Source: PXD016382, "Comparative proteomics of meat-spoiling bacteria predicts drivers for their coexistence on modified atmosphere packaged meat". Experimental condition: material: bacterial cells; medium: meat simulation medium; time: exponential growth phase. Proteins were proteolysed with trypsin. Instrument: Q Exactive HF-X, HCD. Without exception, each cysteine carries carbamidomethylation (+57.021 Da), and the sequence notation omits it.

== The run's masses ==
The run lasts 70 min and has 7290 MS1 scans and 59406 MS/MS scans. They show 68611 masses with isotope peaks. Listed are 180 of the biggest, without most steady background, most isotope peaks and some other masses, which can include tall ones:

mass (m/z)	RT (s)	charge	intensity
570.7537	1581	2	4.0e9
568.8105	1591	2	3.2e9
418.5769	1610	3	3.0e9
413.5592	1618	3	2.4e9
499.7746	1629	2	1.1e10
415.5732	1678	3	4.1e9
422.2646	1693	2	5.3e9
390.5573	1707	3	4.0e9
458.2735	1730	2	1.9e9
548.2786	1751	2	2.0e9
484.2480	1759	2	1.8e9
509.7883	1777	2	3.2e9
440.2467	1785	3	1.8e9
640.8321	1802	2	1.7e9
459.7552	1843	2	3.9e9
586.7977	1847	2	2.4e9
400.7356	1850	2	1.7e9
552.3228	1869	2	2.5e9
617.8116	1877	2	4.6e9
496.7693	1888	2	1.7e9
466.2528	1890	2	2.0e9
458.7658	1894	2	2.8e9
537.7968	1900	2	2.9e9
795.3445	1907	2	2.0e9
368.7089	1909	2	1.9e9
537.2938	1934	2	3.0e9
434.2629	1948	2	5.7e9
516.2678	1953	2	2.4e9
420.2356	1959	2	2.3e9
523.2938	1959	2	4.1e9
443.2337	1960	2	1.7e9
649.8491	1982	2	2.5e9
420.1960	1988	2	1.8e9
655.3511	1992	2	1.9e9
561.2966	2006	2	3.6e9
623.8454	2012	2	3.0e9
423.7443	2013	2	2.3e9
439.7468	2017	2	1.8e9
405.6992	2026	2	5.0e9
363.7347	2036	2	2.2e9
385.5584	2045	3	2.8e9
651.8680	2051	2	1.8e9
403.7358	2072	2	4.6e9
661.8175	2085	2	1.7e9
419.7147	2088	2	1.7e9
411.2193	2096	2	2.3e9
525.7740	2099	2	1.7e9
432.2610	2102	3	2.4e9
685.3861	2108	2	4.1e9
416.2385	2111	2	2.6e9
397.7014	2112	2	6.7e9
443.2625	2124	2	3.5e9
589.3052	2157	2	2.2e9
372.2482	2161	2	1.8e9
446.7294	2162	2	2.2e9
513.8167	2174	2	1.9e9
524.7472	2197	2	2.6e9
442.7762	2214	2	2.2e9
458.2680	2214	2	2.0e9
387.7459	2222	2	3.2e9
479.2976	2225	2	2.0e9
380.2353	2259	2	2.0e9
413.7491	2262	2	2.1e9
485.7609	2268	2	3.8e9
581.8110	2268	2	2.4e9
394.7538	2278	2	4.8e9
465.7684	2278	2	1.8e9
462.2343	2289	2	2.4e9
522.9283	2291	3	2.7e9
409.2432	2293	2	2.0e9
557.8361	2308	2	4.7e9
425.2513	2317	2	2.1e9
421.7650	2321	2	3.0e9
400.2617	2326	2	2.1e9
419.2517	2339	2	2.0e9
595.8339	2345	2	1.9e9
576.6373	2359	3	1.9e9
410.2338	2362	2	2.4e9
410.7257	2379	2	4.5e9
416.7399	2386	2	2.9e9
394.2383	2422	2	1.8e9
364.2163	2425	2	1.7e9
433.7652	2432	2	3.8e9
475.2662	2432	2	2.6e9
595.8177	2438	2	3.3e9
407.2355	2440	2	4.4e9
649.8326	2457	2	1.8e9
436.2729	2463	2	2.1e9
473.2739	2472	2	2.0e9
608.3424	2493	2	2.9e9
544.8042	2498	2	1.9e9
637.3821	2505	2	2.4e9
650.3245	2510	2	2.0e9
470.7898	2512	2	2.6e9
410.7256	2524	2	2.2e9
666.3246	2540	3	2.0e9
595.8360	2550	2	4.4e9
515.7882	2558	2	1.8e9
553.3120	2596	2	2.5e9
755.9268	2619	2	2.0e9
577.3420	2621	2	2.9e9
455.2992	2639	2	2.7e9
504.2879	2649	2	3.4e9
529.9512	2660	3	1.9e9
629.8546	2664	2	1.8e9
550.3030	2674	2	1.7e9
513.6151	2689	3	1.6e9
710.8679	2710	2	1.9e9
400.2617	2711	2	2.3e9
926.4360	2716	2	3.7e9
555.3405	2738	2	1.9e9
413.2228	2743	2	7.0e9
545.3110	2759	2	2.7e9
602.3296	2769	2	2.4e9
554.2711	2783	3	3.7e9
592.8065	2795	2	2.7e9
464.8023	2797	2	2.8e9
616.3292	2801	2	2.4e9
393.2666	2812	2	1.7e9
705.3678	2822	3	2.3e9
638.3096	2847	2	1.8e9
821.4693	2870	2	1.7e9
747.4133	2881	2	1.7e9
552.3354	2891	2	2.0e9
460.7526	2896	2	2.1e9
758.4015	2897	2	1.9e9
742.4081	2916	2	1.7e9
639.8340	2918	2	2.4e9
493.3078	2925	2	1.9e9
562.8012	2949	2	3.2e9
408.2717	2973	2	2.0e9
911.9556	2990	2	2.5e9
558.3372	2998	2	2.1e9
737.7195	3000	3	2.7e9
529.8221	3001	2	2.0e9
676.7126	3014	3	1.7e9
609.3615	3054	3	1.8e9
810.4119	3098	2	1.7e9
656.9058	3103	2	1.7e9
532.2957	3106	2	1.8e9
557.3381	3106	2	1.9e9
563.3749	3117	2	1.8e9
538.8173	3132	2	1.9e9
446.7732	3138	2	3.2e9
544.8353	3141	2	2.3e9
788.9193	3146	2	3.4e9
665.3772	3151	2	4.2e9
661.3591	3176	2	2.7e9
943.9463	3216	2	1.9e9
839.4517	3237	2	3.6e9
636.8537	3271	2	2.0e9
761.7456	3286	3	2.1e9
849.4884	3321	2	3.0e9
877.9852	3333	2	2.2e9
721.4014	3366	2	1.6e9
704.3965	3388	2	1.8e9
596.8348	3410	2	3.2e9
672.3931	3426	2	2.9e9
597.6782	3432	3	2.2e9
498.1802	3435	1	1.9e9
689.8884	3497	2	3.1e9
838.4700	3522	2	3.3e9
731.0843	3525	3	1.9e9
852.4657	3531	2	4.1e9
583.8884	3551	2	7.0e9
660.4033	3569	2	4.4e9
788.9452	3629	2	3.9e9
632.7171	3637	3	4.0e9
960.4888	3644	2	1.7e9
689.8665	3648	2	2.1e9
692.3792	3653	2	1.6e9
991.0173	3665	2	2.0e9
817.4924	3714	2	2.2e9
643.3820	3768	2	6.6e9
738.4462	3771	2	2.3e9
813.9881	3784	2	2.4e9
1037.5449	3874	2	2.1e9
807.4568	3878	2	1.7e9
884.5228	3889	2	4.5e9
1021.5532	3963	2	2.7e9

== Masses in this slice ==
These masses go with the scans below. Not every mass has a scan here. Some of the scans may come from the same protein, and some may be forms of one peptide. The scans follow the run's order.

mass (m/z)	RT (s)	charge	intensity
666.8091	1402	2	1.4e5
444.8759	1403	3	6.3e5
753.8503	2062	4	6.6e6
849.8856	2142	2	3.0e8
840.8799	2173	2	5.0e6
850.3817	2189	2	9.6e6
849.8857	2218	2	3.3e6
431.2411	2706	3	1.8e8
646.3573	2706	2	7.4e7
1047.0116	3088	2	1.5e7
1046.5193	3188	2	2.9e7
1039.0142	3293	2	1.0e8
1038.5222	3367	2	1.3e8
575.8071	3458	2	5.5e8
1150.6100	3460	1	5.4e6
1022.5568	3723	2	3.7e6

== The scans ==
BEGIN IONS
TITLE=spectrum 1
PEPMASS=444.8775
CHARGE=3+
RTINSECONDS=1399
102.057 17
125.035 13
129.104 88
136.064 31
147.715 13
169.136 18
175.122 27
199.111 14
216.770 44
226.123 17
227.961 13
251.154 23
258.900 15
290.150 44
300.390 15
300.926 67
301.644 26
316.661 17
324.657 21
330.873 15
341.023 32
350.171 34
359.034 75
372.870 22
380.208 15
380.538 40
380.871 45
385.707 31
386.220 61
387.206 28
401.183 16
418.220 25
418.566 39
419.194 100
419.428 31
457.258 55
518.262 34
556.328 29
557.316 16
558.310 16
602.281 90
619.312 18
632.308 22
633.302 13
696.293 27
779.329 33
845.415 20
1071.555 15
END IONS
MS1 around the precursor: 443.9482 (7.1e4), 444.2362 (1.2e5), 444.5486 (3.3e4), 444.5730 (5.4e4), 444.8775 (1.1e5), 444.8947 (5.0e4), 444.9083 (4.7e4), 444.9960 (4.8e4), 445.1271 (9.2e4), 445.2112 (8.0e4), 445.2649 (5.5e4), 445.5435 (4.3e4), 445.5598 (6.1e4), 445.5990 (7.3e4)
Call: EDDKPETVEN[Deamidated]R
P(correct): 99%
Source protein: Adenylate kinase (adk, A0A1D2KD15)
Ions assigned: y3 = 419.194; y10 2+ = 602.281; y2 = 290.150; y4 = 518.262; y1 = 175.122; b6-H2O = 696.293; y5-NH3 2+ = 301.644; y7 = 845.415; y5 = 619.312; a1 = 102.057; y3-H2O = 401.183

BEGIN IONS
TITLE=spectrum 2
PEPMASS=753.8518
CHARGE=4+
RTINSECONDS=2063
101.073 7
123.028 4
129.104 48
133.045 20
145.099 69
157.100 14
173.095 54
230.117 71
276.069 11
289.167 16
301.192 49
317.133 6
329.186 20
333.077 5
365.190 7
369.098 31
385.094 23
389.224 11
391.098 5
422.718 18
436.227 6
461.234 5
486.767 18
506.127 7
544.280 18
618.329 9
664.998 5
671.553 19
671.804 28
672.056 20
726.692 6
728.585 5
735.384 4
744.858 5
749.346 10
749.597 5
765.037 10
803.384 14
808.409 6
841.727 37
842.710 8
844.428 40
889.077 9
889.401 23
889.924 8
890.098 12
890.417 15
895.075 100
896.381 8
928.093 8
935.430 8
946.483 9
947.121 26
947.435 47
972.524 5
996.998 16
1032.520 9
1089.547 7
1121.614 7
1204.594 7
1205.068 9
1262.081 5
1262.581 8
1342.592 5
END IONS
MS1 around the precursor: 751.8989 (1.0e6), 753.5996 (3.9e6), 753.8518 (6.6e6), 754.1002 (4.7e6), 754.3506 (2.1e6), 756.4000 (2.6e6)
Call: TAGVCDDDNATLYQREDDKPETVENR at M+1
P(correct): 95%
Competing matches: TAGVCDDDN[Deamidated]ATLYQREDDKPETVENR, probability 5%
Source protein: Adenylate kinase (adk, A0A1D2KD15)
Ions assigned (first sequence): y22 3+ = 895.075; b3 = 230.117; a2 = 145.099; b2 = 173.095; a4 = 301.192; GV-CO internal = 129.104; y7 = 844.428; y21 3+ = 841.727; b4 = 329.186; immonium C(cam) = 133.045; y9 2+ = 544.280; y8 2+ = 486.767; y7 2+ = 422.718; y16 2+ = 996.998; y2 = 289.167; y20 3+ = 803.384; GV internal = 157.100; CD internal = 276.069; prec-NH3 4+ = 749.346; y19 3+ = 765.037; y15 2+ = 946.483; y17 2+ = 1032.520; y5 = 618.329; y14 2+ = 889.924; y21 2+ isotope = 1262.581; y23 3+ = 928.093; y18 2+ = 1089.547; CDDD internal = 506.127; immonium Q = 101.073; y18 3+ = 726.692; GVC internal = 317.133; CDD internal = 391.098; y16 3+ = 664.998; y8 = 972.524; prec-NH3 4+ isotope = 749.597; y21 2+ = 1262.081

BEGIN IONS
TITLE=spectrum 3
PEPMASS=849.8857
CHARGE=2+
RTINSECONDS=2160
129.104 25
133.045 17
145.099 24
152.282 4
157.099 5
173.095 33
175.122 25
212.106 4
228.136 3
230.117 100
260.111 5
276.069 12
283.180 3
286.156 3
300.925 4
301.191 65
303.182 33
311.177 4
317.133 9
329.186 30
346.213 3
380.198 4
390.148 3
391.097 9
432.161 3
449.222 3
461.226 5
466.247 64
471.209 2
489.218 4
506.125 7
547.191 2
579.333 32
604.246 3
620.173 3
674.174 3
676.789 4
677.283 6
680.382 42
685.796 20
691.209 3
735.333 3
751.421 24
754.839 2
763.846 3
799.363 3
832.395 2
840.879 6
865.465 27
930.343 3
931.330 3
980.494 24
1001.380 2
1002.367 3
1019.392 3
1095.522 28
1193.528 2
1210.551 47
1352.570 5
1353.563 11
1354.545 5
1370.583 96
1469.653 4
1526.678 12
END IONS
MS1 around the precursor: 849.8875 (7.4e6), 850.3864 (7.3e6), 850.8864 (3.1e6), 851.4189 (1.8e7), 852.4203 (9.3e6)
Call: TAGVCDDDNATLYQR
P(correct): 99%
Source protein: Adenylate kinase (adk, A0A1D2KD15)
Ions assigned: b3 = 230.117; y11 = 1370.583; a4 = 301.191; y3 = 466.247; y10 = 1210.551; y5 = 680.382; y2 = 303.182; b2 = 173.095; y4 = 579.333; b4 = 329.186; y9 = 1095.522; y7 = 865.465; y1 = 175.122; GV-CO internal = 129.104; y6 = 751.421; a2 = 145.099; y8 = 980.494; y11 2+ = 685.796; immonium C(cam) = 133.045; y13 = 1526.678; CD internal = 276.069; y11-NH3 = 1353.563; CDD internal = 391.097; GVC internal = 317.133; CDDD internal = 506.125; y11-NH3 2+ = 677.283; prec-H2O 2+ = 840.879; VC internal = 260.111; GV internal = 157.099; y11-H2O = 1352.570; a5 = 461.226; y11-H2O 2+ = 676.789; b3-H2O = 212.106; y12 = 1469.653; b4-H2O = 311.177; b5 = 489.218; b6 = 604.246; b10 = 1019.392; GVCD internal = 432.161; b9-NH3 = 931.330; y13 2+ = 763.846; AGV internal = 228.136; y14 2+ = 799.363; y12 2+ = 735.333; y3-NH3 = 449.222; b10-NH3 = 1002.367; y2-NH3 = 286.156; b9-H2O = 930.343; y13-H2O 2+ = 754.839; b10-H2O = 1001.380; b5-H2O = 471.209; y10-NH3 = 1193.528

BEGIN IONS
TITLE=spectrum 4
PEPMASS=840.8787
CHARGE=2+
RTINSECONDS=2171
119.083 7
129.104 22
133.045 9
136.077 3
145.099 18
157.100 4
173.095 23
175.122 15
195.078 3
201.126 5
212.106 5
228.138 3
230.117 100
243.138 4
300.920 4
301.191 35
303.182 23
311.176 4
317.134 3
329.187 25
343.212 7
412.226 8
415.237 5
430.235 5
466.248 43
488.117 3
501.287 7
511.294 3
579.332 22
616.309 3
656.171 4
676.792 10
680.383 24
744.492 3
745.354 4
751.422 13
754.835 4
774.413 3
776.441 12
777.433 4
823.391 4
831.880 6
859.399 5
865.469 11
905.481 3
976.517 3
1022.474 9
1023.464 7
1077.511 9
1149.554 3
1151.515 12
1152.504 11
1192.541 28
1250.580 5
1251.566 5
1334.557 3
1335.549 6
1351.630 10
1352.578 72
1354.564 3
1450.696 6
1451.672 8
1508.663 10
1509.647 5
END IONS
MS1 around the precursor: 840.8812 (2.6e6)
Call: TAGVCDD[Dehydrated]DNATLYQR
P(correct): 45%
Competing matches: TAGVCDDD[Dehydrated]NATLYQR, probability 45%
Source protein: Adenylate kinase (adk, A0A1D2KD15)
Ions assigned (first sequence): b3 = 230.117; y11 = 1352.578; y3 = 466.248; a4 = 301.191; y10 = 1192.541; b4 = 329.187; y5 = 680.383; b2 = 173.095; y2 = 303.182; GV-CO internal = 129.104; y4 = 579.332; a2 = 145.099; y1 = 175.122; y6 = 751.422; y7 = 865.469; y11 2+ = 676.792; y13 = 1508.663; y9 = 1077.511; immonium C(cam) = 133.045; y11-NH3 = 1335.549; prec-H2O 2+ = 831.880; b3-H2O = 212.106; b4-H2O = 311.176; GV internal = 157.100; y13 2+ = 754.835; CDD[Dehydrated]D internal = 488.117; AGV internal = 228.138; immonium Y = 136.077; GVC internal = 317.134; y11-H2O = 1334.557

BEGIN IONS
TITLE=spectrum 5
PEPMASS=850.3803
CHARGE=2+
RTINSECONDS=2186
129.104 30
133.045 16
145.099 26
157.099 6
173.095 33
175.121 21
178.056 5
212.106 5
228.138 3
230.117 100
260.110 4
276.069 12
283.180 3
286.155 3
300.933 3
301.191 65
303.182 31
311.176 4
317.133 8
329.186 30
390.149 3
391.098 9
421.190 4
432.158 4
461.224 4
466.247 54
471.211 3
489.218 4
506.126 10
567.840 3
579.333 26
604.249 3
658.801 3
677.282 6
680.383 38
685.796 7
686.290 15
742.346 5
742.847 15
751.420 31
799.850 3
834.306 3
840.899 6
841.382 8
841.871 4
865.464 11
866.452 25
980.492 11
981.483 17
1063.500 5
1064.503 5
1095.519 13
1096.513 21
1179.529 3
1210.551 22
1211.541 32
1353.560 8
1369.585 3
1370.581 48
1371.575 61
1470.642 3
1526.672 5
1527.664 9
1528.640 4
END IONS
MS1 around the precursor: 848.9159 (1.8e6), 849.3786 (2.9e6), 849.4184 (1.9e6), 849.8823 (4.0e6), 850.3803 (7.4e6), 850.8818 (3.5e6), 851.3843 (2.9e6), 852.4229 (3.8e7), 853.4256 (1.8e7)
Compared with scan 3, the neutral mass is about 0.99 Da heavier. Shared peaks include scan 3's b5, b6, y1, y2, y3, y4, y5 and y6. Moved by the same mass: that scan's y7 to 866.452, y8 to 981.483, y9 to 1096.513, y10 to 1211.541, y11 to 1371.575.
Call: TAGVCDDDN[Deamidated]ATLYQR
P(correct): 90%
Competing matches: TAGVCDDDNATLYQR at M+1, probability 5%
Source protein: Adenylate kinase (adk, A0A1D2KD15)
Ions assigned (first sequence): b3 = 230.117; a4 = 301.191; y11 = 1371.575; y3 = 466.247; y5 = 680.383; b2 = 173.095; y10 = 1211.541; y2 = 303.182; y6 = 751.420; GV-CO internal = 129.104; b4 = 329.186; a2 = 145.099; y4 = 579.333; y7 = 866.452; y9 = 1096.513; y1 = 175.121; y8 = 981.483; immonium C(cam) = 133.045; y11 2+ = 686.290; CD internal = 276.069; CDDD internal = 506.126; CDD internal = 391.098; y13 = 1527.664; GVC internal = 317.133; y11-H2O = 1353.560; y11-H2O 2+ = 677.282; GV internal = 157.099; b3-H2O = 212.106; b4-H2O = 311.176; a5 = 461.224; b5 = 489.218; VC internal = 260.110; prec-NH3 2+ = 841.871; GVCD internal = 432.158; b8 = 834.306; b5-H2O = 471.211; y14 2+ = 799.850; AGV internal = 228.138; y2-NH3 = 286.155; b6 = 604.249; y12 = 1470.642

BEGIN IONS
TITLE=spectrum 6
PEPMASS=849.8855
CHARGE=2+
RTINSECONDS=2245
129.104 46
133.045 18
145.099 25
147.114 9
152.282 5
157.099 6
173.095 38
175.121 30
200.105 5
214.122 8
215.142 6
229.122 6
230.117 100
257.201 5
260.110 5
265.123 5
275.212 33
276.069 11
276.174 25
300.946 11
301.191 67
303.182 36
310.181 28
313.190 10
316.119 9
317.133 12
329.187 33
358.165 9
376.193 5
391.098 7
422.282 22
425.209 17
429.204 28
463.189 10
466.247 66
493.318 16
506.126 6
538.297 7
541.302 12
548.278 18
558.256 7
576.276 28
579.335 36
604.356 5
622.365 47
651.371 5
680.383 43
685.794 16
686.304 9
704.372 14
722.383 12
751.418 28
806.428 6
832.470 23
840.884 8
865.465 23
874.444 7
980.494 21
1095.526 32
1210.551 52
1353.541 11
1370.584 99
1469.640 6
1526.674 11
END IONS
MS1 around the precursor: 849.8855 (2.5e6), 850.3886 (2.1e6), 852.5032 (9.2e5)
The same precursor as scan 3. Shared peaks include that scan's y6, y7, y8, y9, y10, y11, y11 2+ and y13.
Call: TAGVCDDDNATLYQR
P(correct): 99%
Source protein: Adenylate kinase (adk, A0A1D2KD15)
Ions assigned: b3 = 230.117; y11 = 1370.584; a4 = 301.191; y3 = 466.247; y10 = 1210.551; GV-CO internal = 129.104; y5 = 680.383; b2 = 173.095; y4 = 579.335; y2 = 303.182; b4 = 329.187; y9 = 1095.526; y1 = 175.121; y6 = 751.418; a2 = 145.099; y7 = 865.465; y8 = 980.494; immonium C(cam) = 133.045; y11 2+ = 685.794; GVC internal = 317.133; y13 = 1526.674; CD internal = 276.069; prec-H2O 2+ = 840.884; CDD internal = 391.098; GV internal = 157.099; CDDD internal = 506.126; TL internal = 215.142; VC internal = 260.110

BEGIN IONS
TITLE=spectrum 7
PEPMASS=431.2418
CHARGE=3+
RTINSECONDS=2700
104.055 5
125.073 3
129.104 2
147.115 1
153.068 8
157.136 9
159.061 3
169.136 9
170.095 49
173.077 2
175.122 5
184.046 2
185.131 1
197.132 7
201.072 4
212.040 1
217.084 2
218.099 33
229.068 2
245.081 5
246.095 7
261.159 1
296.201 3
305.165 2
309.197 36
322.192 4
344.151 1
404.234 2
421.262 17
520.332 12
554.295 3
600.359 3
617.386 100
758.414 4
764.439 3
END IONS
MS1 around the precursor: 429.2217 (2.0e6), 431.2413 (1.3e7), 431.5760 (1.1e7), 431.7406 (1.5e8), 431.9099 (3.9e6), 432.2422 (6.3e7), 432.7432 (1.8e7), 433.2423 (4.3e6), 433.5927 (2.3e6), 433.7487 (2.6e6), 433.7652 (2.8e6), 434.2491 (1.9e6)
Call: AIDEVFKDINK
P(correct): 90%
Source protein: Adenylate kinase (adk, A0A1D2KD15)
Ions assigned: a2 = 157.136; y9 2+ = 554.295; y6 = 764.439; y1-H2O = 129.104; y1 = 147.115; b2 = 185.131; y2 = 261.159

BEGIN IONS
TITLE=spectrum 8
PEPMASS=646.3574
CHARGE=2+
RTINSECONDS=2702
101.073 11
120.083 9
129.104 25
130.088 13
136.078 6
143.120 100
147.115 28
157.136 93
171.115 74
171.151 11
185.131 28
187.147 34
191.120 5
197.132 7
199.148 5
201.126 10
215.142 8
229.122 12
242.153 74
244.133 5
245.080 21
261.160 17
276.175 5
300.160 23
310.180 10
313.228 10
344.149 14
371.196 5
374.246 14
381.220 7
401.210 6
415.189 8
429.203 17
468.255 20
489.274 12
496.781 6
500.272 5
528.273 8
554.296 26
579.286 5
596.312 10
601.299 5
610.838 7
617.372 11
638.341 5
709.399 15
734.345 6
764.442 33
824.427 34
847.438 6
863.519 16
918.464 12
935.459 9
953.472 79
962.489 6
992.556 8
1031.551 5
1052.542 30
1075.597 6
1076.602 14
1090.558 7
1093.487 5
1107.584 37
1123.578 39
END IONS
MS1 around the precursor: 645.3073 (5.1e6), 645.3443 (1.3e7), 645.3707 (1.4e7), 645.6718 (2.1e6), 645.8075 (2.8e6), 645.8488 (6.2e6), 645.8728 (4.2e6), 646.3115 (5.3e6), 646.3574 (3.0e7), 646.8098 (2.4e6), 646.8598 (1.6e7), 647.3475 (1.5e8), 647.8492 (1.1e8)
Same neutral mass as scan 7, at another charge and at about the same time. Recurring here: that scan's b2, y1, y2, y6 and y9 2+.
Call: AIDEVFKDINK
P(correct): 99%
Source protein: Adenylate kinase (adk, A0A1D2KD15)
Ions assigned: a2 = 157.136; y9 = 1107.584; y6 = 764.442; y1 = 147.115; b2 = 185.131; y9 2+ = 554.296; y1-H2O = 129.104; b3 = 300.160; b4 = 429.203; y2 = 261.160; y7 = 863.519; y3 = 374.246; DEV internal = 344.149; y1-NH3 = 130.088; b8 = 918.464; y4 = 489.274; y5 = 617.372; immonium F = 120.083; y8 = 992.556; b5 = 528.273; y10 2+ = 610.838; y9-NH3 = 1090.558; y8 2+ = 496.781; a4 = 401.210; b9 = 1031.551; y2-NH3 = 244.133
Probable co-eluting peptide: GIAVEDLQSAYK (2+), giving b2 = 171.115; b3 = 242.153; y2 = 310.180; y3 = 381.220; y4 = 468.255; y5 = 596.312; y6 = 709.399; y7 = 824.427; y8 = 953.472; y9 = 1052.542; y10 = 1123.578

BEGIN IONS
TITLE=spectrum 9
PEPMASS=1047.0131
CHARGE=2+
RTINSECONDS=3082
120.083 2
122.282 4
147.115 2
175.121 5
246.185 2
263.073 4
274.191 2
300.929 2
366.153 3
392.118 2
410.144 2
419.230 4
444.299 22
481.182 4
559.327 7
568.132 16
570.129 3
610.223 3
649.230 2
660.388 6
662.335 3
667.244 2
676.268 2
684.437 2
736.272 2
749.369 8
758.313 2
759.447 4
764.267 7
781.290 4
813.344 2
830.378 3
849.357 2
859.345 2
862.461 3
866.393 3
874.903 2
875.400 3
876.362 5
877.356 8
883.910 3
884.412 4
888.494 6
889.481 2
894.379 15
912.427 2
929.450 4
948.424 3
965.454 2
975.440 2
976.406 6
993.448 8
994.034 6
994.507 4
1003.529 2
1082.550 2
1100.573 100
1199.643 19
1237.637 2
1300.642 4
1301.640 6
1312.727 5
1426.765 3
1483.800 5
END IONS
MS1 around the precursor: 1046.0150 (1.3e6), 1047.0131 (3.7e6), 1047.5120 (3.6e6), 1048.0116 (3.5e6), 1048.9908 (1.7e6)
Call: AFM[Oxidation]DEGNLVPDEVTN[Deamidated]GIVR
P(correct): 99%
Source protein: Adenylate kinase (adk, A0A1D2KD15)
Ions assigned: y10 = 1100.573; y4 = 444.299; y11 = 1199.643; b8 = 894.379; b8-NH3 = 877.356; b9 = 993.448; y5 = 559.327; b7-NH3 = 764.267; y8 = 888.494; b8-H2O = 876.362; y12 = 1312.727; y14 = 1483.800; y1 = 175.121; b4 = 481.182; b7 = 781.290; y17-NH3 2+ = 929.450; y7 = 759.447; M[Oxidation]D internal = 263.073; b3 = 366.153; b5 = 610.223; b8-CH4SO = 830.378; y13 = 1426.765; M[Oxidation]DE internal = 392.118; y2 = 274.191; FM[Oxidation]D internal = 410.144; b9-H2O = 975.440; immonium F = 120.083; b6 = 667.244; a9 = 965.454

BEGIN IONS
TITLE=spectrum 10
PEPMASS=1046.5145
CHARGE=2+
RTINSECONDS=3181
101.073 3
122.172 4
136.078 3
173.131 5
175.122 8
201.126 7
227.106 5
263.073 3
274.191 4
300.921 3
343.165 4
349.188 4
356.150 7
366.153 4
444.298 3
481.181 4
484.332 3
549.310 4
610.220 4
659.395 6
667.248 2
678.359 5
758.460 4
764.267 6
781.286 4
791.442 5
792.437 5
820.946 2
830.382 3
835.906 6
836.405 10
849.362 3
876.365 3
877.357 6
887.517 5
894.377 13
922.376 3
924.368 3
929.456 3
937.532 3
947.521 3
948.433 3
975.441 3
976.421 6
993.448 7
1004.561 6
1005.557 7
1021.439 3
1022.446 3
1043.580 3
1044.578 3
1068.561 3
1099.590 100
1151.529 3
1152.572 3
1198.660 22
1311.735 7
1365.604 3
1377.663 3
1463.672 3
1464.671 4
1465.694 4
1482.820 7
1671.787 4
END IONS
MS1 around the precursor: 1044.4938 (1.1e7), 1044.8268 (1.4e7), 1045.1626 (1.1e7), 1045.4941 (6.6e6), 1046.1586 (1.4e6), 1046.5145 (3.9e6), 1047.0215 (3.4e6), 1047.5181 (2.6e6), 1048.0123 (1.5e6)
Against scan 9, this peptide measures about 1.00 Da lighter. Recurring here: that scan's b5, b6, b7, b8, b9, y1, y2 and y4. Shifted by that mass: that scan's y7 to 758.460, y10 to 1099.590, y11 to 1198.660, y12 to 1311.735, y14 to 1482.820.
Call: AFM[Oxidation]DEGNLVPDEVTNGIVR
P(correct): 90%
Source protein: Adenylate kinase (adk, A0A1D2KD15)
Ions assigned: y10 = 1099.590; y11 = 1198.660; b8 = 894.377; y1 = 175.122; b9 = 993.448; y12 = 1311.735; VT internal = 201.126; y14 = 1482.820; b8-NH3 = 877.357; b9-NH3 = 976.421; y6 = 659.395; b7-NH3 = 764.267; VT-CO internal = 173.131; b3 = 366.153; b4 = 481.181; y2 = 274.191; b5 = 610.220; y7 = 758.460; b7 = 781.286; b8-CH4SO = 830.382; M[Oxidation]D internal = 263.073; b9-H2O = 975.441; b8-H2O = 876.365; y4 = 444.298; b6 = 667.248

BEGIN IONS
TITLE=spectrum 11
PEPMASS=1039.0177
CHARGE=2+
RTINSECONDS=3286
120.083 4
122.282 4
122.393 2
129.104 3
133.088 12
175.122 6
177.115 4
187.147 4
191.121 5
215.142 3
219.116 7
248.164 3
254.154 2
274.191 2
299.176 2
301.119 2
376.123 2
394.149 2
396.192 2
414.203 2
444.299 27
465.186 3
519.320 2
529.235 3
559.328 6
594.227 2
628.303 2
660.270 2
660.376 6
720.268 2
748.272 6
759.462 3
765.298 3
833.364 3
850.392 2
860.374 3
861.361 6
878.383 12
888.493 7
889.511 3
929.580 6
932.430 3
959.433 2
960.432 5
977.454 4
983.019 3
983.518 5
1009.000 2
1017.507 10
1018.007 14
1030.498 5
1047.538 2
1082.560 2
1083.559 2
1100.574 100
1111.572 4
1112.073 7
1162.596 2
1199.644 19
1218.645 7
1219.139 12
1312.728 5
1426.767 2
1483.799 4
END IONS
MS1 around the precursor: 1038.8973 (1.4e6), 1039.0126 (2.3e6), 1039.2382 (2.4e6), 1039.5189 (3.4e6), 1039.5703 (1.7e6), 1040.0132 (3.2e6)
Relative to scan 9, this peptide measures about 15.99 Da lighter. Recurring here: scan 9's y4, y5, y8, y10, y11, y12, y13 and y14. Shifted by that mass: that scan's b4 to 465.186, b5 to 594.227, b7 to 765.298, b8 to 878.383, b9 to 977.454.
Call: AFMDEGNLVPDEVTN[Deamidated]GIVR
P(correct): 99%
Source protein: Adenylate kinase (adk, A0A1D2KD15)
Ions assigned: y10 = 1100.574; y4 = 444.299; y11 = 1199.644; b8 = 878.383; y8 = 888.493; b2 = 219.116; y5 = 559.328; b7-NH3 = 748.272; b8-NH3 = 861.361; y1 = 175.122; y6 = 660.376; y12 = 1312.728; prec-NH3 2+ = 1030.498; b9-NH3 = 960.432; a2 = 191.121; b9 = 977.454; y14 = 1483.799; immonium F = 120.083; b4 = 465.186; b7 = 765.298; b8-H2O = 860.374; a8 = 850.392; b5 = 594.227; y2 = 274.191; y13 = 1426.767; MDE internal = 376.123; FMD internal = 394.149; EGNL internal = 414.203; y10-H2O = 1082.560; EGN internal = 301.119

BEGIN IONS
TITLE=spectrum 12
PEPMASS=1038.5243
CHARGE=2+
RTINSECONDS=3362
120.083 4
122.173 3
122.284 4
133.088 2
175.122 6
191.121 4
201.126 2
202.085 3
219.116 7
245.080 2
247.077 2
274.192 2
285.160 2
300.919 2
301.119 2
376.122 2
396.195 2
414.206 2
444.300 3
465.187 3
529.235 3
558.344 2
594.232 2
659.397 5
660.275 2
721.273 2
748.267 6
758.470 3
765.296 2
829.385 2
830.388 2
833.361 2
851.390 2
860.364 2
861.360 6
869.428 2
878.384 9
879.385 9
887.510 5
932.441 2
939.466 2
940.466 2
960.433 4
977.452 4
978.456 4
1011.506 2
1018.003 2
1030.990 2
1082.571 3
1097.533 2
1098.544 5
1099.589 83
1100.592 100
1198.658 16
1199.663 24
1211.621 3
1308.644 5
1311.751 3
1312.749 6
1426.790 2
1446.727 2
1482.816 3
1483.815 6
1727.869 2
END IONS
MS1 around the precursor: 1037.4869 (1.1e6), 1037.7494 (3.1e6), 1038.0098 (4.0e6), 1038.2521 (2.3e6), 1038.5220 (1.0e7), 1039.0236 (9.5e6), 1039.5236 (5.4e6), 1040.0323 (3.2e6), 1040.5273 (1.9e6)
Relative to scan 11, this peptide measures about 0.99 Da lighter. Recurring here: that scan's b4, b5, b7, b8, b9, y1, y2 and y4. Moved by the same mass: scan 11's y5 to 558.344, y6 to 659.397, y8 to 887.510, y10 to 1099.589, y11 to 1198.658.
Call: AFMDEGNLVPDEVTNGIVR
P(correct): 99%
Source protein: Adenylate kinase (adk, A0A1D2KD15)
Ions assigned: y10 isotope = 1100.592; y10 = 1099.589; y11 = 1198.658; b8 isotope = 879.385; b8 = 878.384; b2 = 219.116; y1 = 175.122; b8-NH3 = 861.360; b7-NH3 = 748.267; y8 = 887.510; y6 = 659.397; a2 = 191.121; b9 isotope = 978.456; b9-NH3 = 960.433; immonium F = 120.083; b9 = 977.452; y12 = 1311.751; b4 = 465.187; y10-NH3 = 1082.571; y14 = 1482.816; y7 = 758.470; y4 = 444.300; b7 = 765.296; y2 = 274.192; GNL internal = 285.160; EGN internal = 301.119; b5 = 594.232; MDE internal = 376.122; EGNL internal = 414.206; DE internal = 245.080; b8-H2O = 860.364; y5 = 558.344; VT internal = 201.126; MD internal = 247.077

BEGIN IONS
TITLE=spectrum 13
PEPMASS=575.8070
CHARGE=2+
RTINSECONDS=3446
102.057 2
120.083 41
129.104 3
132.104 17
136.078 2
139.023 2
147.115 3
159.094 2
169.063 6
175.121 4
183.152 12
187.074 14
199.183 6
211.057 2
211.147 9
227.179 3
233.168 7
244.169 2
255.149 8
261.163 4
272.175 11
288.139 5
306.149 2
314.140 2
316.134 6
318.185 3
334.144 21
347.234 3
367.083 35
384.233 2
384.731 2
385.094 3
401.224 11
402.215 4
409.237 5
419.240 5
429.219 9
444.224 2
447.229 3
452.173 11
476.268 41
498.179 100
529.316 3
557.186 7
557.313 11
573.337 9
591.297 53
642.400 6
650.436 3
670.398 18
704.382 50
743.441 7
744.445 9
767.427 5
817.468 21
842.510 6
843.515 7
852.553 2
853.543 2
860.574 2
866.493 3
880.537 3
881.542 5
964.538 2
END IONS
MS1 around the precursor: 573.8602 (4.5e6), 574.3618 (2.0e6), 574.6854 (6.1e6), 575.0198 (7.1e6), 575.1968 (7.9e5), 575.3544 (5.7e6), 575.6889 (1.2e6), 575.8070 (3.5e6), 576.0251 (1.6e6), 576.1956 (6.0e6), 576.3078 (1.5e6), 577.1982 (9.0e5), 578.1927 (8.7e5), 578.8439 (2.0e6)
Call: EGFLLDGFPR
P(correct): 99%
Source protein: Adenylate kinase (adk, A0A1D2KD15)
Ions assigned: y5 = 591.297; y6 = 704.382; y4 = 476.268; immonium F = 120.083; y7 = 817.468; b3 = 334.144; b2 = 187.074; y2 = 272.175; b4-H2O = 429.219; y2-NH3 = 255.149; FL-CO internal = 233.168; LL-CO internal = 199.183; b2-H2O = 169.063; b3-H2O = 316.134; y7 2+ = 409.237; y1 = 175.121; y3-NH3 = 402.215; FL internal = 261.163; LL internal = 227.179; GFL internal = 318.185; b4 = 447.229; a1 = 102.057; y8 = 964.538; a3 = 306.149
Probable co-eluting peptide: RAESLLPIVGLPESIK (3+), giving y1 = 147.115; y3 = 347.234; b4 = 444.224; b5 = 557.313; b6 = 670.398; y7 = 743.441; y8 = 842.510; b8 = 880.537

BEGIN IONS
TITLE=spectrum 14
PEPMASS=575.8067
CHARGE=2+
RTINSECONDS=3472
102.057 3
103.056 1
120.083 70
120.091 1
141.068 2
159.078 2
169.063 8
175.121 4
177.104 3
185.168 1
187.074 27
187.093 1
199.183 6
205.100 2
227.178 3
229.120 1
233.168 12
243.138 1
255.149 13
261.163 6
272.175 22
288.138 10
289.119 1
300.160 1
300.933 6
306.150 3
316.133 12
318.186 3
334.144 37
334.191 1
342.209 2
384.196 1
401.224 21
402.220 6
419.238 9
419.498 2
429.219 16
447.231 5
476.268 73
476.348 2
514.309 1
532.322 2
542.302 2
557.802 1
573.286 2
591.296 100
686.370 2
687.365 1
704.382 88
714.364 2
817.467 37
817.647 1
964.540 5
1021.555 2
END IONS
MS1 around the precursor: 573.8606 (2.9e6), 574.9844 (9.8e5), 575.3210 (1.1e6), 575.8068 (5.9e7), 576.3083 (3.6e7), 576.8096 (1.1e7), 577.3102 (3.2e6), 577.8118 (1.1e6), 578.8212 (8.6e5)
The same precursor as scan 13 and at about the same time. Shared peaks include that scan's b4, y1, y2, y4, y5, y6, y7 and y8.
Call: EGFLLDGFPR
P(correct): 99%
Source protein: Adenylate kinase (adk, A0A1D2KD15)
Ions assigned: y5 = 591.296; y6 = 704.382; y4 = 476.268; immonium F = 120.083; y7 = 817.467; b3 = 334.144; b2 = 187.074; y2 = 272.175; b4-H2O = 429.219; y2-NH3 = 255.149; FL-CO internal = 233.168; b3-H2O = 316.133; a4 = 419.238; b2-H2O = 169.063; FL internal = 261.163; LL-CO internal = 199.183; y3-NH3 = 402.220; b4 = 447.231; y8 = 964.540; y1 = 175.121; LL internal = 227.178; GFL internal = 318.186; a3 = 306.150; a1 = 102.057; GF-CO internal = 177.104; LLD internal = 342.209; y9 = 1021.555; GF internal = 205.100; y5-H2O = 573.286; a2 = 159.078; y6-H2O = 686.370; b5-H2O = 542.302; LD internal = 229.120

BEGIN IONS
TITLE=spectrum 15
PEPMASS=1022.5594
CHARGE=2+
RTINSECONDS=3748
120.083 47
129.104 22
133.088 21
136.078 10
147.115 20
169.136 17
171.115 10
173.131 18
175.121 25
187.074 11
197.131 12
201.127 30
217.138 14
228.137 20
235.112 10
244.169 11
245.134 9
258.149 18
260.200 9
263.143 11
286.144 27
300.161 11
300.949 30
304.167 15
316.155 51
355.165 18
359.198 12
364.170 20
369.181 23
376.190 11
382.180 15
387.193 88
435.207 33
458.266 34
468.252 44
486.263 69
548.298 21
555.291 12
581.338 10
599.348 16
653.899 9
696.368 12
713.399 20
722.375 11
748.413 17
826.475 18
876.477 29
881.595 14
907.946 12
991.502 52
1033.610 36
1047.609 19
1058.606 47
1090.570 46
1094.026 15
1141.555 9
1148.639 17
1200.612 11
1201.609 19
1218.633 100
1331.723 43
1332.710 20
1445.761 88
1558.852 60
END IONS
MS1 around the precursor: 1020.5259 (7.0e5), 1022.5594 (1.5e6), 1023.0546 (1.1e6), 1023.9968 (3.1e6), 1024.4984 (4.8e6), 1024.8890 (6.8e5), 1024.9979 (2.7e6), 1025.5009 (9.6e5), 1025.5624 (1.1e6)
Call: SLDAVINIQVDQSLLMER
P(correct): 99%
Source protein: Adenylate kinase (adk, A0A1D2KD15)
Ions assigned: y10 = 1218.633; b4 = 387.193; y12 = 1445.761; b5 = 486.263; y13 = 1558.852; y8 = 991.502; b3 = 316.155; y9 = 1090.570; b5-H2O = 468.252; y11 = 1331.723; a5 = 458.266; y3 = 435.207; b2 = 201.127; y7 = 876.477; DAV internal = 286.144; y1 = 175.121; b4-H2O = 369.181; y4 = 548.298; IN internal = 228.137; b7 = 713.399; y10-NH3 = 1201.609; a2 = 173.131; b8 = 826.475; y6 = 748.413; b6 = 599.348; y2 = 304.167; a4 = 359.198; b7-NH3 = 696.368; y10-H2O = 1200.612; DA internal = 187.074; LDA internal = 300.161; AV internal = 171.115; b6-H2O = 581.338; LM internal = 245.134

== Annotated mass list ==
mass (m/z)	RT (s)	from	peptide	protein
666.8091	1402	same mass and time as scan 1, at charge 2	EDDKPETVEN[Deamidated]R	adk
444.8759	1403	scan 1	EDDKPETVEN[Deamidated]R	adk
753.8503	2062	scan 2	TAGVCDDDNATLYQREDDKPETVENR at M+1	adk
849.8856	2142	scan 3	TAGVCDDDNATLYQR	adk
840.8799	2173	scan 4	TAGVCDD[Dehydrated]DNATLYQR (site uncertain)	adk
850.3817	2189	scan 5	TAGVCDDDN[Deamidated]ATLYQR	adk
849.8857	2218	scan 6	TAGVCDDDNATLYQR	adk
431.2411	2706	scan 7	AIDEVFKDINK	adk
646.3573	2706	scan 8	AIDEVFKDINK	adk
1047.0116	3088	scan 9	AFM[Oxidation]DEGNLVPDEVTN[Deamidated]GIVR	adk
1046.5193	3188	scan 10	AFM[Oxidation]DEGNLVPDEVTNGIVR	adk
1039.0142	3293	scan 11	AFMDEGNLVPDEVTN[Deamidated]GIVR	adk
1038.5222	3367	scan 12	AFMDEGNLVPDEVTNGIVR	adk
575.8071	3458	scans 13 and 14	EGFLLDGFPR	adk
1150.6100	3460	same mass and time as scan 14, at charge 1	EGFLLDGFPR	adk
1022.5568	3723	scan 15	SLDAVINIQVDQSLLMER	adk

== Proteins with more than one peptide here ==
- Scans 1, 2, 3, 4, 5, 6, 7, 8, 9, 10, 11, 12, 13, 14 and 15: 7 peptides of Adenylate kinase (adk, A0A1D2KD15). These scans cover residues 51-69, 79-88, 106-123, 146-171 and 200-210 of its 214 residues.